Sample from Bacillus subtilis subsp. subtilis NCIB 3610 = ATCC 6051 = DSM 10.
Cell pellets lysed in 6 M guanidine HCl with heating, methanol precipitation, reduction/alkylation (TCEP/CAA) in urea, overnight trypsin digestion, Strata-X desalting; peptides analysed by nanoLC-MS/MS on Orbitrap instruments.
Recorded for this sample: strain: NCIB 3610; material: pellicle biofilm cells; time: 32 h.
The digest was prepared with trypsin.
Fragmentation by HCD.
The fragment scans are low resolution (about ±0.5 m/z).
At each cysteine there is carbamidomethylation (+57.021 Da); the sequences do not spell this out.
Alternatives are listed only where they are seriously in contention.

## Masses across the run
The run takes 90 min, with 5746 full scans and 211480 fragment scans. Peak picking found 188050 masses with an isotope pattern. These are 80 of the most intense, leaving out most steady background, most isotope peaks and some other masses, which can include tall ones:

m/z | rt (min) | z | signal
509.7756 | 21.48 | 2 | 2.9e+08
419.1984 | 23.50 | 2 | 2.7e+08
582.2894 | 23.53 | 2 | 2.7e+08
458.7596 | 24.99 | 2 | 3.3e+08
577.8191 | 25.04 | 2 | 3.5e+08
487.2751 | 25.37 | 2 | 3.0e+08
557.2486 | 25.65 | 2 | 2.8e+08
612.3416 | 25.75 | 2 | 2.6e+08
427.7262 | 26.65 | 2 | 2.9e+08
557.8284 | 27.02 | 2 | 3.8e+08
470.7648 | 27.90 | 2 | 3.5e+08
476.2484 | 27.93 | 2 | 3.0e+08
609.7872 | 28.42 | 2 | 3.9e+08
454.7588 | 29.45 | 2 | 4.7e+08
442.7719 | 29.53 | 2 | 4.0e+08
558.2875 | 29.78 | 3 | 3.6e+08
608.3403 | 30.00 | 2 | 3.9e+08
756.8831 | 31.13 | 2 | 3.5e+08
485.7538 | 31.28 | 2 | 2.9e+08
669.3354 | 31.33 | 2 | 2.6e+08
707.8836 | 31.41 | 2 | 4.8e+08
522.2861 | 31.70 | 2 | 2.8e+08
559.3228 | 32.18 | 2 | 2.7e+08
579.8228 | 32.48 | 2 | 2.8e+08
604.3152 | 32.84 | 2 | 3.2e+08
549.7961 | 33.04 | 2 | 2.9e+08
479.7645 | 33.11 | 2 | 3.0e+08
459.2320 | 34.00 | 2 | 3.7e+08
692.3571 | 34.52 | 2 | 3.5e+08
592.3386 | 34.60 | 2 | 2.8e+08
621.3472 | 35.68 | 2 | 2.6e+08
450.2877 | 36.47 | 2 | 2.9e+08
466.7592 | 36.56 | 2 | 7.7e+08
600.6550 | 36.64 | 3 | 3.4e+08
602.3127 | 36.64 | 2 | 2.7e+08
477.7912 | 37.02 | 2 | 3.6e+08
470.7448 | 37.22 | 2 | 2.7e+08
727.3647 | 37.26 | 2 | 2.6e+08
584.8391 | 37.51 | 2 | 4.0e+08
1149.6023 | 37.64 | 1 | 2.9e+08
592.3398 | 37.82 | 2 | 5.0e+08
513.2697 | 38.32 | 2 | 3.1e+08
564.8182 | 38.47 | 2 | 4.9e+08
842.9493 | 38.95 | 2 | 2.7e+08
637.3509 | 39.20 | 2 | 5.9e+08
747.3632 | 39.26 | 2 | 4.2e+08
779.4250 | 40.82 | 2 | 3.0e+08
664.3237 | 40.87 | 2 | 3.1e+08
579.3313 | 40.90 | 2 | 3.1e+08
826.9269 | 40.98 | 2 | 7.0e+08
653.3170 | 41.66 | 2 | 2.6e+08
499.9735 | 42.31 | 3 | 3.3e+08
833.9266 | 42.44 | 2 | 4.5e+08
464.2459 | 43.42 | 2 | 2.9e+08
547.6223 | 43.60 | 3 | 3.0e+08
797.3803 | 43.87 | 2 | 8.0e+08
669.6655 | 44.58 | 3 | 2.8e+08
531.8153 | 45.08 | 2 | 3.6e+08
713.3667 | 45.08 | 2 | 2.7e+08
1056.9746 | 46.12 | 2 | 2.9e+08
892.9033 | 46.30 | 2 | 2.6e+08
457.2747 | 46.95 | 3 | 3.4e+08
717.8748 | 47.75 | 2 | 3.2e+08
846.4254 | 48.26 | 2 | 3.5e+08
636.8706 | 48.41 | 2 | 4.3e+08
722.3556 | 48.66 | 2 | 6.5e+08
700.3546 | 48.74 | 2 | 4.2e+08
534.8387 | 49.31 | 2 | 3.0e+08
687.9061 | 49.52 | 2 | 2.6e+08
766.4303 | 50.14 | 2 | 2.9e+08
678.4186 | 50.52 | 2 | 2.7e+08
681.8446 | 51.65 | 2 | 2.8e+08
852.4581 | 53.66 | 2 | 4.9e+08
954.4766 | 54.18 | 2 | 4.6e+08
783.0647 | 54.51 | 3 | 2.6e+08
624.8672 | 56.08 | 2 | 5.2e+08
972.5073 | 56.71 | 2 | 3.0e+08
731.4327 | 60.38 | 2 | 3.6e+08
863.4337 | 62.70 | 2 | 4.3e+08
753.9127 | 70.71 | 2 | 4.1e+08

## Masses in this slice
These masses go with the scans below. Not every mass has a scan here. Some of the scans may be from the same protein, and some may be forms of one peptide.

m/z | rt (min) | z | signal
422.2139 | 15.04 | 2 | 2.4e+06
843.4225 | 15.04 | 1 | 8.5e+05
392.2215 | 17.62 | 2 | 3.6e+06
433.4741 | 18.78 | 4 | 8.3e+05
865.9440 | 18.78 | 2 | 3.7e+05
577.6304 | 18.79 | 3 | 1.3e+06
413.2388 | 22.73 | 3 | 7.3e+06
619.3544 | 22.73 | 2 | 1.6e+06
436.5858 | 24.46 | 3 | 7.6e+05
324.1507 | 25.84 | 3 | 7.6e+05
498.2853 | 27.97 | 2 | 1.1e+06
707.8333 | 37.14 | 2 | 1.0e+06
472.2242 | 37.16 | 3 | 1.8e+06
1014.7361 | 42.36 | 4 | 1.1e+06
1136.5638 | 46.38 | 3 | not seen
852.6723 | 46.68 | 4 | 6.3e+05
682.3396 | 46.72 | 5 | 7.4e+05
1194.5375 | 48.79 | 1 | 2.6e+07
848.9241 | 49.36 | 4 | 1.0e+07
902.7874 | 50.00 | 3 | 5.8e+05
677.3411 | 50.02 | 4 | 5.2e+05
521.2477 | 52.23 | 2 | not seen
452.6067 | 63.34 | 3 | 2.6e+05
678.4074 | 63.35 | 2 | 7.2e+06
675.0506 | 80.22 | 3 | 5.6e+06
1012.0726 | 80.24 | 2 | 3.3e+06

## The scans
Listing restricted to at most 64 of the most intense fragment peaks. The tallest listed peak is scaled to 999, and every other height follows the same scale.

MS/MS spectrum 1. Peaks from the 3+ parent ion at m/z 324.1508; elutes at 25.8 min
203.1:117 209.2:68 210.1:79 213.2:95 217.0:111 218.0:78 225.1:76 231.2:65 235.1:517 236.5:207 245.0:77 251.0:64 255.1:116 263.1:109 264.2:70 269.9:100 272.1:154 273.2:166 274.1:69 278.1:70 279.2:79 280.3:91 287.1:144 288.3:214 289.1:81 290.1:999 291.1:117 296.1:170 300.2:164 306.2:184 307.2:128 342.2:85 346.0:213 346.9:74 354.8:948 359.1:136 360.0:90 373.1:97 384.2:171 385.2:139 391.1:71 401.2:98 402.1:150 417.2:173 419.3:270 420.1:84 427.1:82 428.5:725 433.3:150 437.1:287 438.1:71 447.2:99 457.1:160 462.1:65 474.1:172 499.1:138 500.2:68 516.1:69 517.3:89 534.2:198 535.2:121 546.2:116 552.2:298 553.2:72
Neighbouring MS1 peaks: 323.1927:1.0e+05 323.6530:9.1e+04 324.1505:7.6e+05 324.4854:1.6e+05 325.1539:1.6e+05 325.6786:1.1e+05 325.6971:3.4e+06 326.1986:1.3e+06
What each peak is: 235.1 a2; 245.0 b2-H2O; 263.1 b2; 272.1 y2-H2O; 290.1 y2; 354.8 y5²⁺; 391.1 a3; 402.1 b3-NH3; 428.5 y6²⁺; 437.1 y3; 438.1 y3+i; 534.2 b4; 552.2 y4; 553.2 y4+i
Possible identities:
* DFRDFDR [favoured, 80%]

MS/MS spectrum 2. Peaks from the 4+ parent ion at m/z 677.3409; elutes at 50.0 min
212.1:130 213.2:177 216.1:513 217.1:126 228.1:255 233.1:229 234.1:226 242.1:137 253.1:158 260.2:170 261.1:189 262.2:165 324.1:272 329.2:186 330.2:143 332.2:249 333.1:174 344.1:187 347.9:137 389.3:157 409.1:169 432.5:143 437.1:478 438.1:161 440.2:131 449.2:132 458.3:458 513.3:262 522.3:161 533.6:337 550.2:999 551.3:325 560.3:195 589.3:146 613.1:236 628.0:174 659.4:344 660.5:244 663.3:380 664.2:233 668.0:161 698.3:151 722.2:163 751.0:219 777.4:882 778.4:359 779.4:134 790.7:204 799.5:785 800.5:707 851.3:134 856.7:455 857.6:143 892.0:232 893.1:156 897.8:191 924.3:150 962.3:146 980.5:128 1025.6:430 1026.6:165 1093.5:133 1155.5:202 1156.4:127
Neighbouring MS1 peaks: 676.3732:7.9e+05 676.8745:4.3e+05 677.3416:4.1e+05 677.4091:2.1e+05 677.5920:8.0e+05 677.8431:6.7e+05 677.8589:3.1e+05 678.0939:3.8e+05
What each peak is: 242.1 y2-H2O; 253.1 b2; 260.2 y2; 324.1 b3; 332.2 b6²⁺; 344.1 y3-NH3 or y6²⁺; 389.3 b7²⁺; 409.1 a4 or y7²⁺; 437.1 b4; 438.1 b4+i; 458.3 y4; 522.3 a5; 533.6 y15³⁺; 550.2 b5; 551.3 b5+i; 628.0 y12²⁺; 663.3 b6; 751.0 y14²⁺; 777.4 b7; 778.4 b7+i; 799.5 y15²⁺; 856.7 y16²⁺; 892.0 y17²⁺; 1155.5 y11; 1156.4 y11+i
Possible identities:
* HDAIILNFANPDMVGHSGMVEPTIK [secure, 99%]

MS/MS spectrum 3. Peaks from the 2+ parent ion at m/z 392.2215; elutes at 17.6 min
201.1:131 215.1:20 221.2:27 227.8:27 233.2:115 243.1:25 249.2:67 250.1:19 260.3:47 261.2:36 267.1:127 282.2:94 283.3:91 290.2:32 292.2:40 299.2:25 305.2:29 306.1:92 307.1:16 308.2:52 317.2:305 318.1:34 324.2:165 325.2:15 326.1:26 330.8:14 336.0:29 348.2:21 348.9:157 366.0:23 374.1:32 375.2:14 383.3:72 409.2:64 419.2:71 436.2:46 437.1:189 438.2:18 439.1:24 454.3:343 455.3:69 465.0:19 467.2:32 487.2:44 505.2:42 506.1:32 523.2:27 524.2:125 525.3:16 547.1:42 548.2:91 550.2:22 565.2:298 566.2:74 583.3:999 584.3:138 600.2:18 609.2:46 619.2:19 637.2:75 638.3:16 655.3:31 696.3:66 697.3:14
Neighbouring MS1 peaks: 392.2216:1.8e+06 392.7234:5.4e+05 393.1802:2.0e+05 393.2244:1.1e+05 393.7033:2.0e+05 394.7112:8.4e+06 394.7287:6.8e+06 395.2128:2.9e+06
What each peak is: 201.1 b2; 243.1 y2-NH3; 260.3 y2; 299.2 y3-H2O; 317.2 y3; 348.9 y6²⁺; 437.1 y4-NH3; 438.2 y4-NH3+i; 454.3 y4; 455.3 y4+i; 467.2 b4; 524.2 b5; 525.3 b5+i; 565.2 y5-H2O; 583.3 y5; 584.3 y5+i; 637.2 b6; 638.3 b6+i
Possible identities:
* SIEHGLK [secure, 99%]

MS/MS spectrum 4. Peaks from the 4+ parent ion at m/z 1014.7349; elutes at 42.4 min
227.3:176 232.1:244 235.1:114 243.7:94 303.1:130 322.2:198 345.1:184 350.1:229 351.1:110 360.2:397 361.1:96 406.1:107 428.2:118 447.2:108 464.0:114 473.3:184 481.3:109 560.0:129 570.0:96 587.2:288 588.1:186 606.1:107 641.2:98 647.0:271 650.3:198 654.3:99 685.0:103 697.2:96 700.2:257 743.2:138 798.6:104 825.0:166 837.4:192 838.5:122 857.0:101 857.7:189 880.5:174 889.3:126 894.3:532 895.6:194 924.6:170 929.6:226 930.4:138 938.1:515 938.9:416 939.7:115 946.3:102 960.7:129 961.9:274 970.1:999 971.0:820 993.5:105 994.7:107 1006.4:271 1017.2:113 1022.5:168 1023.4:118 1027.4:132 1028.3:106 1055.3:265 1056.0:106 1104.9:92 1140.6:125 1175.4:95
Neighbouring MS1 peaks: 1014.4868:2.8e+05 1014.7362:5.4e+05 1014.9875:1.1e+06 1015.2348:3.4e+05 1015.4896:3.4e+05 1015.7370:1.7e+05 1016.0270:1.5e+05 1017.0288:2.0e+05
What each peak is: 232.1 y2; 303.1 y3; 350.1 b2; 360.2 y4; 361.1 y4+i; 464.0 b3; 473.3 y5; 587.2 y6; 700.2 y7; 837.4 y8; 838.5 y8+i; 857.0 y17²⁺; 894.3 y9; 924.6 b16²⁺; 970.1 y19²⁺; 993.5 y10; 1055.3 y21²⁺; 1104.9 y22²⁺
Possible identities:
* YWNQYPHQTLTASGEAVGLPEGQM[Oxidation]GNSEVGHLNIGAGR isolated at M+1 [uncertain, 60%]
* YWNQYPHQTLTASGEAVGLPEGQM[Oxidation]GN[Deamidated]SEVGHLNIGAGR [outside chance, 10%]

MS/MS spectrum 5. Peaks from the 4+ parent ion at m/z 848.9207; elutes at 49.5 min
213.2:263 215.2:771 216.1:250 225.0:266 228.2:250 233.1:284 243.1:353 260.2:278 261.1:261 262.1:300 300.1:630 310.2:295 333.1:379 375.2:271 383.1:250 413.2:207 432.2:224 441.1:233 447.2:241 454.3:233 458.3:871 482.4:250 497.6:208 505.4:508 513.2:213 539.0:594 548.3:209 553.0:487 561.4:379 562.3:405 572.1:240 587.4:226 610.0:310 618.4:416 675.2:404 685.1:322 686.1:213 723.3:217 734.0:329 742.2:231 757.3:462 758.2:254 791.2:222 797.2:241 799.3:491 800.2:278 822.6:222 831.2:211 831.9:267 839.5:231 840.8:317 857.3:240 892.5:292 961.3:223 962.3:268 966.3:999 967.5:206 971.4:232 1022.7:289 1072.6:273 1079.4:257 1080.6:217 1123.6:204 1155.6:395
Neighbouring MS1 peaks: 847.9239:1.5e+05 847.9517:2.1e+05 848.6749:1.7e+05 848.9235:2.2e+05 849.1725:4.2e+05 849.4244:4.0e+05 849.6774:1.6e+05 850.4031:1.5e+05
Compared with scan 2, the neutral mass is about 686.32 Da heavier. Shared peaks include scan 2's y2, y4, y11, y15²⁺ and y17²⁺. Moved by the same mass, divided by the ion's charge: that scan's b6²⁺ to 675.2 (b12²⁺ here).
What each peak is: 215.2 a2; 243.1 b2; 260.2 y2; 458.3 y4; 505.4 b9²⁺; 587.4 y5; 618.4 b11²⁺; 675.2 b12²⁺; 799.3 y15²⁺; 831.9 b15-H2O²⁺; 840.8 b15²⁺; 857.3 y16²⁺ or y8-NH3; 892.5 y17²⁺; 961.3 y9; 966.3 y18²⁺; 1079.4 y20²⁺; 1155.6 y11
Possible identities:
* EIEADKHDAIILNFAN[Deamidated]PDMVGHSGMVEPTIK [probable, 90%]

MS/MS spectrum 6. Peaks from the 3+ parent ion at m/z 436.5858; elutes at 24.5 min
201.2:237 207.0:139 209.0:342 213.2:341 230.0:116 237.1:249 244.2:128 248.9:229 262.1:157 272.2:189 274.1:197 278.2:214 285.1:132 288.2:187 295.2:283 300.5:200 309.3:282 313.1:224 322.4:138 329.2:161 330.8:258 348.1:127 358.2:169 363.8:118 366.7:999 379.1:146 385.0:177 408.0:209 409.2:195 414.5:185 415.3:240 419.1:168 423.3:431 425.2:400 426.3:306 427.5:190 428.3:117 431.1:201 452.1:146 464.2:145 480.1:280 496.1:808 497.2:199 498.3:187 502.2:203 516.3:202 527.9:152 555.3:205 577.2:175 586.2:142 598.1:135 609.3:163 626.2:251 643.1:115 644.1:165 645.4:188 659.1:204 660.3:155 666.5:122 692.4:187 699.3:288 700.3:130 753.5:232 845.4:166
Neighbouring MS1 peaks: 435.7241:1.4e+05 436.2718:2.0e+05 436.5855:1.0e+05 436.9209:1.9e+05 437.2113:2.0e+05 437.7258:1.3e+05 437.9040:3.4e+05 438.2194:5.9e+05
What each peak is: 213.2 y3²⁺; 278.2 b4²⁺; 288.2 y2; 313.1 b2; 425.2 y3; 496.1 y4; 497.2 y4+i; 555.3 b4 or y10²⁺; 609.3 y5; 666.5 y6; 699.3 b6; 700.3 b6+i; 753.5 y7
Possible identities:
* K[Butyryl]NIESGIAHIR [probable, 90%]

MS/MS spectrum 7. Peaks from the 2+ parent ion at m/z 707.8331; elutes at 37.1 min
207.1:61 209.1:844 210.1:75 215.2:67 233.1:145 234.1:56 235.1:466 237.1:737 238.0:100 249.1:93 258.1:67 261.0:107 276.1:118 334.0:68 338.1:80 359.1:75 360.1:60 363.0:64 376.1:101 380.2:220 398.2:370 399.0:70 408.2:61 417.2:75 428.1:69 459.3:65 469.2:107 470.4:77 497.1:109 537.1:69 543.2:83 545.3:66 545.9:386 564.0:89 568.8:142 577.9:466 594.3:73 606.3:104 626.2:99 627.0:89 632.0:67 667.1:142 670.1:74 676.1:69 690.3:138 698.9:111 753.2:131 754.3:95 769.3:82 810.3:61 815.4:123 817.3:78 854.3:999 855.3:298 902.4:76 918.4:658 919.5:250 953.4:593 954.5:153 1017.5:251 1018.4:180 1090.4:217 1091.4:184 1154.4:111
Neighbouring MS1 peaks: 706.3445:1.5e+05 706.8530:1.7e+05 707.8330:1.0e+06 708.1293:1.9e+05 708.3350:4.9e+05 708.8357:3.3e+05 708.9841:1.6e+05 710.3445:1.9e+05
What each peak is: 215.2 y2-NH3; 233.1 a2; 261.0 b2; 359.1 y4-NH3; 376.1 y4; 380.2 b3-H2O; 398.2 b3; 399.0 b3+i; 469.2 a4; 497.1 b4; 564.0 b9²⁺; 577.9 y10²⁺; 626.2 y11²⁺; 670.1 y6; 698.9 parent-H2O²⁺; 817.3 y7; 918.4 y8; 919.5 y8+i; 1017.5 y9; 1018.4 y9+i; 1154.4 y10
Possible identities:
* YPHVTFFM[Oxidation]SGGR [secure, 99%]

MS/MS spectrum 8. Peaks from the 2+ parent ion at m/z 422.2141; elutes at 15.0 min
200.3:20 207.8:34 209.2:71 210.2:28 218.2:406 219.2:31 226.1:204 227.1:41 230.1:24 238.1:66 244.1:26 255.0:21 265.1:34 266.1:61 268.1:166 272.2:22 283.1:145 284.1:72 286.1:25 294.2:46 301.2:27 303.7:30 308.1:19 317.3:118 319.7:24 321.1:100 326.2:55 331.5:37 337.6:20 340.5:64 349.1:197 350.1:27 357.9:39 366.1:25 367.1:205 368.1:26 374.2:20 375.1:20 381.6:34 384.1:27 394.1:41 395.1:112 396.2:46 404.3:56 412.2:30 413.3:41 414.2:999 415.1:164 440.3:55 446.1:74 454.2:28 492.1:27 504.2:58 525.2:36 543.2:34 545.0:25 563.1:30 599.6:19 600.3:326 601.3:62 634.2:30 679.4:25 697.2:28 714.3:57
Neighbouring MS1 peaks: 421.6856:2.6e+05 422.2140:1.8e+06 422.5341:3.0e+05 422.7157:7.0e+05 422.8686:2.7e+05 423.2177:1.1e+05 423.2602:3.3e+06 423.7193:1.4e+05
What each peak is: 218.2 y2; 226.1 b2-H2O; 244.1 b2; 283.1 b3-H2O; 301.2 b3; 317.3 y3; 412.2 b4-H2O; 414.2 y4; 415.1 y4+i; 600.3 y6; 601.3 y6+i; 697.2 b7; 714.3 y7
Possible identities:
* ENGEPVAK [secure, 99%]

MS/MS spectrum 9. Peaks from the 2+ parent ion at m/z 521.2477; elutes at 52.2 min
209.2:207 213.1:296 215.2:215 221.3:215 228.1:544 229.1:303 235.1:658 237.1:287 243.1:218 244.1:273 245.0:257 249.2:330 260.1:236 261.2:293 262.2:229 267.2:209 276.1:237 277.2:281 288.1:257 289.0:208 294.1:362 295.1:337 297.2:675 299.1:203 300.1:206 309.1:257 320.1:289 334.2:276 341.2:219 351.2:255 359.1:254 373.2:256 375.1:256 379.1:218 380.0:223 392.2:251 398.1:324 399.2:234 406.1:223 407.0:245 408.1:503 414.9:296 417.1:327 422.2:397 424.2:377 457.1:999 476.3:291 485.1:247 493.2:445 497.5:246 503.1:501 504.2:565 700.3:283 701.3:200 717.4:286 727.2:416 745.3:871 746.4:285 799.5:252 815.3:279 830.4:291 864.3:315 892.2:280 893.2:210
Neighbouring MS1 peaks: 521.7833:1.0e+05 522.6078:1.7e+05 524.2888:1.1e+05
Relative to scan 7, this peptide measures about 373.17 Da lighter. Shared peaks include that scan's b2 and b3. Moved by the same mass: that scan's y6 to 297.2 (y2 here).
What each peak is: 243.1 b2-H2O; 249.2 b4²⁺; 261.2 b2; 297.2 y2; 398.1 b3; 745.3 b6; 746.4 b6+i
Possible identities:
* YPHVTFFM [probable, 95%]

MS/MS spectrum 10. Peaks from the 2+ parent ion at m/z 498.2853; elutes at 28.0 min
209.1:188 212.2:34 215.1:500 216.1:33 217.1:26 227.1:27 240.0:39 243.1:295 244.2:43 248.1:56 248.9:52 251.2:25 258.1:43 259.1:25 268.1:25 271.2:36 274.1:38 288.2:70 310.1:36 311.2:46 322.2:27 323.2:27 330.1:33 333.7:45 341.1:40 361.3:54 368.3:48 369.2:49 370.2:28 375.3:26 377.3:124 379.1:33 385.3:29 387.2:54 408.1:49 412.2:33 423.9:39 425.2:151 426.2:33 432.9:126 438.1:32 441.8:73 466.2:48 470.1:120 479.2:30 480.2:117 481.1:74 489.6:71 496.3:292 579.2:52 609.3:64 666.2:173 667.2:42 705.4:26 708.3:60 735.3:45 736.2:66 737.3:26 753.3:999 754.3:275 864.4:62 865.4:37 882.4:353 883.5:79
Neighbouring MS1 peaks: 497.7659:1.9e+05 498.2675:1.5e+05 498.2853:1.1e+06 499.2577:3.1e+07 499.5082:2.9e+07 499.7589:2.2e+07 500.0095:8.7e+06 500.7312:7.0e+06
Compared with scan 6, this peptide measures about 312.18 Da lighter. The peaks in common include that scan's y2, y3, y4, y5, y6 and y7. Moved by the same mass: that scan's b6 to 387.2 (b4 here).
What each peak is: 215.1 a2; 243.1 b2; 288.2 y2; 330.1 b3; 369.2 b4-H2O; 377.3 y7²⁺; 387.2 b4; 425.2 y3; 426.2 y3+i; 432.9 y8-H2O²⁺; 479.2 y4-NH3; 496.3 y4; 609.3 y5; 666.2 y6; 667.2 y6+i; 708.3 b7; 735.3 y7-H2O; 753.3 y7; 754.3 y7+i; 864.4 y8-H2O; 882.4 y8; 883.5 y8+i
Possible identities:
* IESGIAHIR [secure, 99%]

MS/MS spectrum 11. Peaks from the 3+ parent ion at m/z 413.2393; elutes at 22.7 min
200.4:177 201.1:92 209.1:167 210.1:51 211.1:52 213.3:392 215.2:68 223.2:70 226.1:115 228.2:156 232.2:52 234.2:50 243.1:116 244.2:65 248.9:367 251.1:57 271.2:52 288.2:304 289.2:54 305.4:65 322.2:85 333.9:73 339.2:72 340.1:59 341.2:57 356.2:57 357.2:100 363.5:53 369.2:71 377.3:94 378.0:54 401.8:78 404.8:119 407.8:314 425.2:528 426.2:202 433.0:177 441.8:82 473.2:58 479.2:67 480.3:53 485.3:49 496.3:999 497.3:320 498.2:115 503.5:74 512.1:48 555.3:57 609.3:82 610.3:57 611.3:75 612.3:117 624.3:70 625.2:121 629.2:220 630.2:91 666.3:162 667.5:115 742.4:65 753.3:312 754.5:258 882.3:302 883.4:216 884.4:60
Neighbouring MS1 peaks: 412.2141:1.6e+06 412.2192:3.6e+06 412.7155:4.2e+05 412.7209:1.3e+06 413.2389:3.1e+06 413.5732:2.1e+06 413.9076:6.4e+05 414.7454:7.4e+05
Relative to scan 6, this peptide measures about 70.04 Da lighter. Recurring here: scan 6's y2, y3, y3²⁺, y4, y5, y6 and y7. Shifted by that mass: scan 6's b6 to 629.2.
What each peak is: 213.3 y3²⁺; 226.1 b2-NH3; 243.1 b2 or b4²⁺; 288.2 y2; 339.2 b3-NH3; 356.2 b3; 377.3 y7²⁺; 425.2 y3; 426.2 y3+i; 441.8 y8²⁺; 479.2 y4-NH3; 485.3 b4; 496.3 y4; 497.3 y4+i; 609.3 y5; 611.3 b6-H2O; 629.2 b6; 630.2 b6+i; 666.3 y6; 742.4 b7; 753.3 y7; 882.3 y8; 883.4 y8+i
Possible identities:
* KNIESGIAHIR [secure, 99%]

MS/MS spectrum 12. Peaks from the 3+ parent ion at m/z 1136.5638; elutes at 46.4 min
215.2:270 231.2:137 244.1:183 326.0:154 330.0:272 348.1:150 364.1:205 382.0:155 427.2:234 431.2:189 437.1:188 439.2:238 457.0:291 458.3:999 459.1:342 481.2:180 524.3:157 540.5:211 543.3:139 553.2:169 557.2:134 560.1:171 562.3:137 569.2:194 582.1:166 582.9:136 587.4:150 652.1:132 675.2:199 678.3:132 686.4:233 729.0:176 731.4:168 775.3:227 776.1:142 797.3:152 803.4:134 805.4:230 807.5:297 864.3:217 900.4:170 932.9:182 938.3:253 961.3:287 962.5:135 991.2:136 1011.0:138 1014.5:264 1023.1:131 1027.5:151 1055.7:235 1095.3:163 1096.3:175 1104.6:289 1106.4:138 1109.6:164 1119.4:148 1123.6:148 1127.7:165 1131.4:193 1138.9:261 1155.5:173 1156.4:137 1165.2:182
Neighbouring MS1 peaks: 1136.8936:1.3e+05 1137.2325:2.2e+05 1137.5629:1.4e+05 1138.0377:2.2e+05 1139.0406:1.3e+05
Relative to scan 5, this peptide measures about 15.02 Da heavier. Recurring here: scan 5's y4, y5, y9 and y11.
What each peak is: 458.3 y4; 459.1 y4+i; 587.4 y5; 686.4 y6 or b6; 805.4 b14²⁺ or b7-H2O; 807.5 y15²⁺; 938.3 b8; 961.3 y9; 962.5 y9+i; 1104.6 b10-H2O; 1155.5 y11; 1156.4 y11+i
Possible identities:
* EIEADKHDAIILNFANPDM[Oxidation]VGHSGMVEPTIK [probable, 90%]

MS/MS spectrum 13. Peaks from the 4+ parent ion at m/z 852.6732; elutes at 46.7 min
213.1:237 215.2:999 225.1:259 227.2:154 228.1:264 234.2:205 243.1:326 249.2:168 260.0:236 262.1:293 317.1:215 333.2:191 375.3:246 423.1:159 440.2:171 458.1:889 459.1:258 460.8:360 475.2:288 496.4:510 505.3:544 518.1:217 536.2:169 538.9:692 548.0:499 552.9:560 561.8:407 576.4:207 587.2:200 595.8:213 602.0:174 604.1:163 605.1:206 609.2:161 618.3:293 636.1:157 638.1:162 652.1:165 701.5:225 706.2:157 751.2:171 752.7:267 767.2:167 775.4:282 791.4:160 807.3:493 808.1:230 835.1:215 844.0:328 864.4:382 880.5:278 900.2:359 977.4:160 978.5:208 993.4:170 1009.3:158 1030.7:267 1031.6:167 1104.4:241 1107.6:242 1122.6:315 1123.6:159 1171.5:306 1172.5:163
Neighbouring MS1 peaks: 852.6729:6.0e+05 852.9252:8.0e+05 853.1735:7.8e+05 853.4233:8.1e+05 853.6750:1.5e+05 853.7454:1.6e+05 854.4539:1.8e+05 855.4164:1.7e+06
Same neutral mass as scan 12, at another charge and at about the same time. A modification may sit on another residue here, which would move the fragments between the two sites. Shared peaks include scan 12's y4, y5 and y15²⁺.
What each peak is: 215.2 a2; 225.1 b2-H2O; 243.1 b2; 260.0 y2; 440.2 y4-H2O; 458.1 y4; 459.1 y4+i; 505.3 b9²⁺; 538.9 y15³⁺; 561.8 b10²⁺; 587.2 y5; 618.3 b11²⁺; 701.5 y13²⁺; 807.3 y15²⁺; 864.4 y16²⁺; 900.2 y17²⁺; 977.4 y9; 1009.3 b9; 1030.7 y19²⁺; 1104.4 b10-H2O; 1122.6 b10; 1123.6 b10+i; 1171.5 y11; 1172.5 y11+i
Possible identities:
* EIEADKHDAIILNFANPDMVGHSGM[Oxidation]VEPTIK [secure, 98%]

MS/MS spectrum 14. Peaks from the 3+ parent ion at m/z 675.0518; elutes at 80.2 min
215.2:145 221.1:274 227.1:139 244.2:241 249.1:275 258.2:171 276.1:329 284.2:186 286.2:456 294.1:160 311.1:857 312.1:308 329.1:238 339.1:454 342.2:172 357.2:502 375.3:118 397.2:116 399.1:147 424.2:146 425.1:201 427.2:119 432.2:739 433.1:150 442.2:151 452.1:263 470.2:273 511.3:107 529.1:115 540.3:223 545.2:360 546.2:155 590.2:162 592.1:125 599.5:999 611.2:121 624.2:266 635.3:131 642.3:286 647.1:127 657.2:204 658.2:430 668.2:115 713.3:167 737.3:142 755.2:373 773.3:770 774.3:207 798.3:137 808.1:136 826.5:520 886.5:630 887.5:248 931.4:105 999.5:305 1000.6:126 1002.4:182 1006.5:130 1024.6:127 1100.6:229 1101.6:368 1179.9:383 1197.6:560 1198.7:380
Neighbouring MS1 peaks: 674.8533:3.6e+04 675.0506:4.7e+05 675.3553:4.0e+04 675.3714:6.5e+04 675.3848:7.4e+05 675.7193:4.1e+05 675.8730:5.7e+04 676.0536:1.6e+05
What each peak is: 244.2 b3; 276.1 y2; 339.1 b4-H2O; 357.2 b4; 375.3 y3; 432.2 y4; 433.1 y4+i; 442.2 a5; 470.2 b5; 545.2 y5; 546.2 y5+i; 599.5 y11²⁺; 624.2 b7-H2O; 635.3 y12²⁺; 642.3 b7; 658.2 y6; 737.3 b8-H2O; 755.2 b8; 773.3 y7; 774.3 y7+i; 826.5 b9; 886.5 y8; 887.5 y8+i; 999.5 y9; 1000.6 y9+i; 1006.5 b11-H2O; 1024.6 b11; 1100.6 y10; 1197.6 y11; 1198.7 y11+i
Possible identities:
* EGGILGDLAPTLLDLLGVEK [secure, 99%]

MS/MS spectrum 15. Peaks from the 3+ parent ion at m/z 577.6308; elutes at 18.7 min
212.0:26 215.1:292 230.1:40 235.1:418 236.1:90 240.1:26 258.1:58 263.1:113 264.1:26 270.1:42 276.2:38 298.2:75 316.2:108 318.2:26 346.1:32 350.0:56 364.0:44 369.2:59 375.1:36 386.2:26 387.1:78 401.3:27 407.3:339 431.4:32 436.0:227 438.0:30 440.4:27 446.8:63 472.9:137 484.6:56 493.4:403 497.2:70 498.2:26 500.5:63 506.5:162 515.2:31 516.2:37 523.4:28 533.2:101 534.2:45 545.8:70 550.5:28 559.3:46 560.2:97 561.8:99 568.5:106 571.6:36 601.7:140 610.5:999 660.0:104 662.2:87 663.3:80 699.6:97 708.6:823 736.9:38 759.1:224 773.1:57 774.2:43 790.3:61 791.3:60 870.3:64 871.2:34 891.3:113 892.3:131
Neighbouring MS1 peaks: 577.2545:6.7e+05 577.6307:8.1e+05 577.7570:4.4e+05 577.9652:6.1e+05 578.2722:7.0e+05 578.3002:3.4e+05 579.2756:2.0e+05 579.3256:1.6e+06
What each peak is: 215.1 b2; 298.2 b3-H2O; 316.2 b3; 407.3 y10³⁺ or y6²⁺; 436.0 y7²⁺; 472.9 y12³⁺; 493.4 y8²⁺; 497.2 y4; 498.2 y4+i; 506.5 y13³⁺; 561.8 y9²⁺; 610.5 y10²⁺; 660.0 y11²⁺; 708.6 y12²⁺; 759.1 y13²⁺; 870.3 y7; 871.2 y7+i
Possible identities:
* DVTPVPHN[Deamidated]GCRPPKR [probable, 95%]

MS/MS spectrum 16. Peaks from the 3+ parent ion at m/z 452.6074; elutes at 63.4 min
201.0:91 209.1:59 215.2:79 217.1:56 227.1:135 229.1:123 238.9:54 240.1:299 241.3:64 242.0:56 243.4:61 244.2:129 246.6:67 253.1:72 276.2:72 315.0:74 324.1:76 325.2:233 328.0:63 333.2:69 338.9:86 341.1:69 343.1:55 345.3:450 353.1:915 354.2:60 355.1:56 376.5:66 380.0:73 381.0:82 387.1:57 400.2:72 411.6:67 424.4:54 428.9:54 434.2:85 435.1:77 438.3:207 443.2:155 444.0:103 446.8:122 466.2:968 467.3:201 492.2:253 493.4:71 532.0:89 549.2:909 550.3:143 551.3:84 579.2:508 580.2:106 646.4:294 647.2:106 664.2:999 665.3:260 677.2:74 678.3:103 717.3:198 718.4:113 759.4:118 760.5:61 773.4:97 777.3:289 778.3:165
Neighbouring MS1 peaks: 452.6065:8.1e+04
What each peak is: 240.1 b3; 246.6 y4²⁺; 345.3 y3; 353.1 b4; 354.2 b4+i; 438.3 a5; 446.8 parent-H2O³⁺; 466.2 b5; 467.3 b5+i; 492.2 y4; 493.4 y4+i; 549.2 y5; 550.3 y5+i; 579.2 b6; 580.2 b6+i; 664.2 y6; 665.3 y6+i; 777.3 y7; 778.3 y7+i
Possible identities:
* PAALIILDGFGLR [secure, 99%]

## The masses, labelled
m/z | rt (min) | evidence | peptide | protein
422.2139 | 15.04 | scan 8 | ENGEPVAK | gpmI
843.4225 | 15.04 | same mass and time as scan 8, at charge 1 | ENGEPVAK | gpmI
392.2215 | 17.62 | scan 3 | SIEHGLK | rpsK
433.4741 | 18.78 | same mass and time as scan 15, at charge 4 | DVTPVPHN[Deamidated]GCRPPKR | rpsK
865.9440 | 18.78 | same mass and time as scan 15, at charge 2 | DVTPVPHN[Deamidated]GCRPPKR | rpsK
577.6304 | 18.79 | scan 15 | DVTPVPHN[Deamidated]GCRPPKR | rpsK
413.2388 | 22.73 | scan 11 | KNIESGIAHIR | rpsK
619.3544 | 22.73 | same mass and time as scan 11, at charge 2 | KNIESGIAHIR | rpsK
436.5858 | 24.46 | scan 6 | K[Butyryl]NIESGIAHIR | rpsK
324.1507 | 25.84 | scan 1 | DFRDFDR (uncertain) | gpmI, if the peptide is right
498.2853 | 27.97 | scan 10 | IESGIAHIR | rpsK
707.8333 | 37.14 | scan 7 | YPHVTFFM[Oxidation]SGGR | gpmI
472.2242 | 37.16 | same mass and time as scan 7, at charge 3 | YPHVTFFM[Oxidation]SGGR | gpmI
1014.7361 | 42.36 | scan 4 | YWNQYPHQTLTASGEAVGLPEGQM[Oxidation]GNSEVGHLNIGAGR isolated at M+1 (uncertain) | gpmI, if the peptide is right
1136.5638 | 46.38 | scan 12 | EIEADKHDAIILNFANPDM[Oxidation]VGHSGMVEPTIK | gpmI
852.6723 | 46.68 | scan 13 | EIEADKHDAIILNFANPDMVGHSGM[Oxidation]VEPTIK | gpmI
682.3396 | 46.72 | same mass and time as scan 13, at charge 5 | EIEADKHDAIILNFANPDMVGHSGM[Oxidation]VEPTIK | gpmI
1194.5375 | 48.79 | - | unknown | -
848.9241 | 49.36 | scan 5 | EIEADKHDAIILNFAN[Deamidated]PDMVGHSGMVEPTIK | gpmI
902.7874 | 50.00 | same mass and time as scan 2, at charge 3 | HDAIILNFANPDMVGHSGMVEPTIK | gpmI
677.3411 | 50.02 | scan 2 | HDAIILNFANPDMVGHSGMVEPTIK | gpmI
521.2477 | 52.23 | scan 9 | YPHVTFFM | gpmI
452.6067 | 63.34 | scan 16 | PAALIILDGFGLR | gpmI
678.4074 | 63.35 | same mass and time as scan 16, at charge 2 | PAALIILDGFGLR | gpmI
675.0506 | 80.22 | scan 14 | EGGILGDLAPTLLDLLGVEK | gpmI
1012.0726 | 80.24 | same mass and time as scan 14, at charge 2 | EGGILGDLAPTLLDLLGVEK | gpmI

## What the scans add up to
- Scans 2, 5, 7, 8, 9, 12, 13, 14 and 16: 7 peptides of 2,3-bisphosphoglycerate-independent phosphoglycerate mutase (gpmI, P39773). These scans cover residues 5-17, 241-248, 337-348, 386-416 and 480-499 of its 511 residues. Scans 1 and 4 may belong here too.
- Scans 3, 6, 10, 11 and 15: 4 peptides of Small ribosomal subunit protein uS11 (rpsK, P04969). These scans cover residues 16-26, 76-82 and 114-128 of its 131 residues.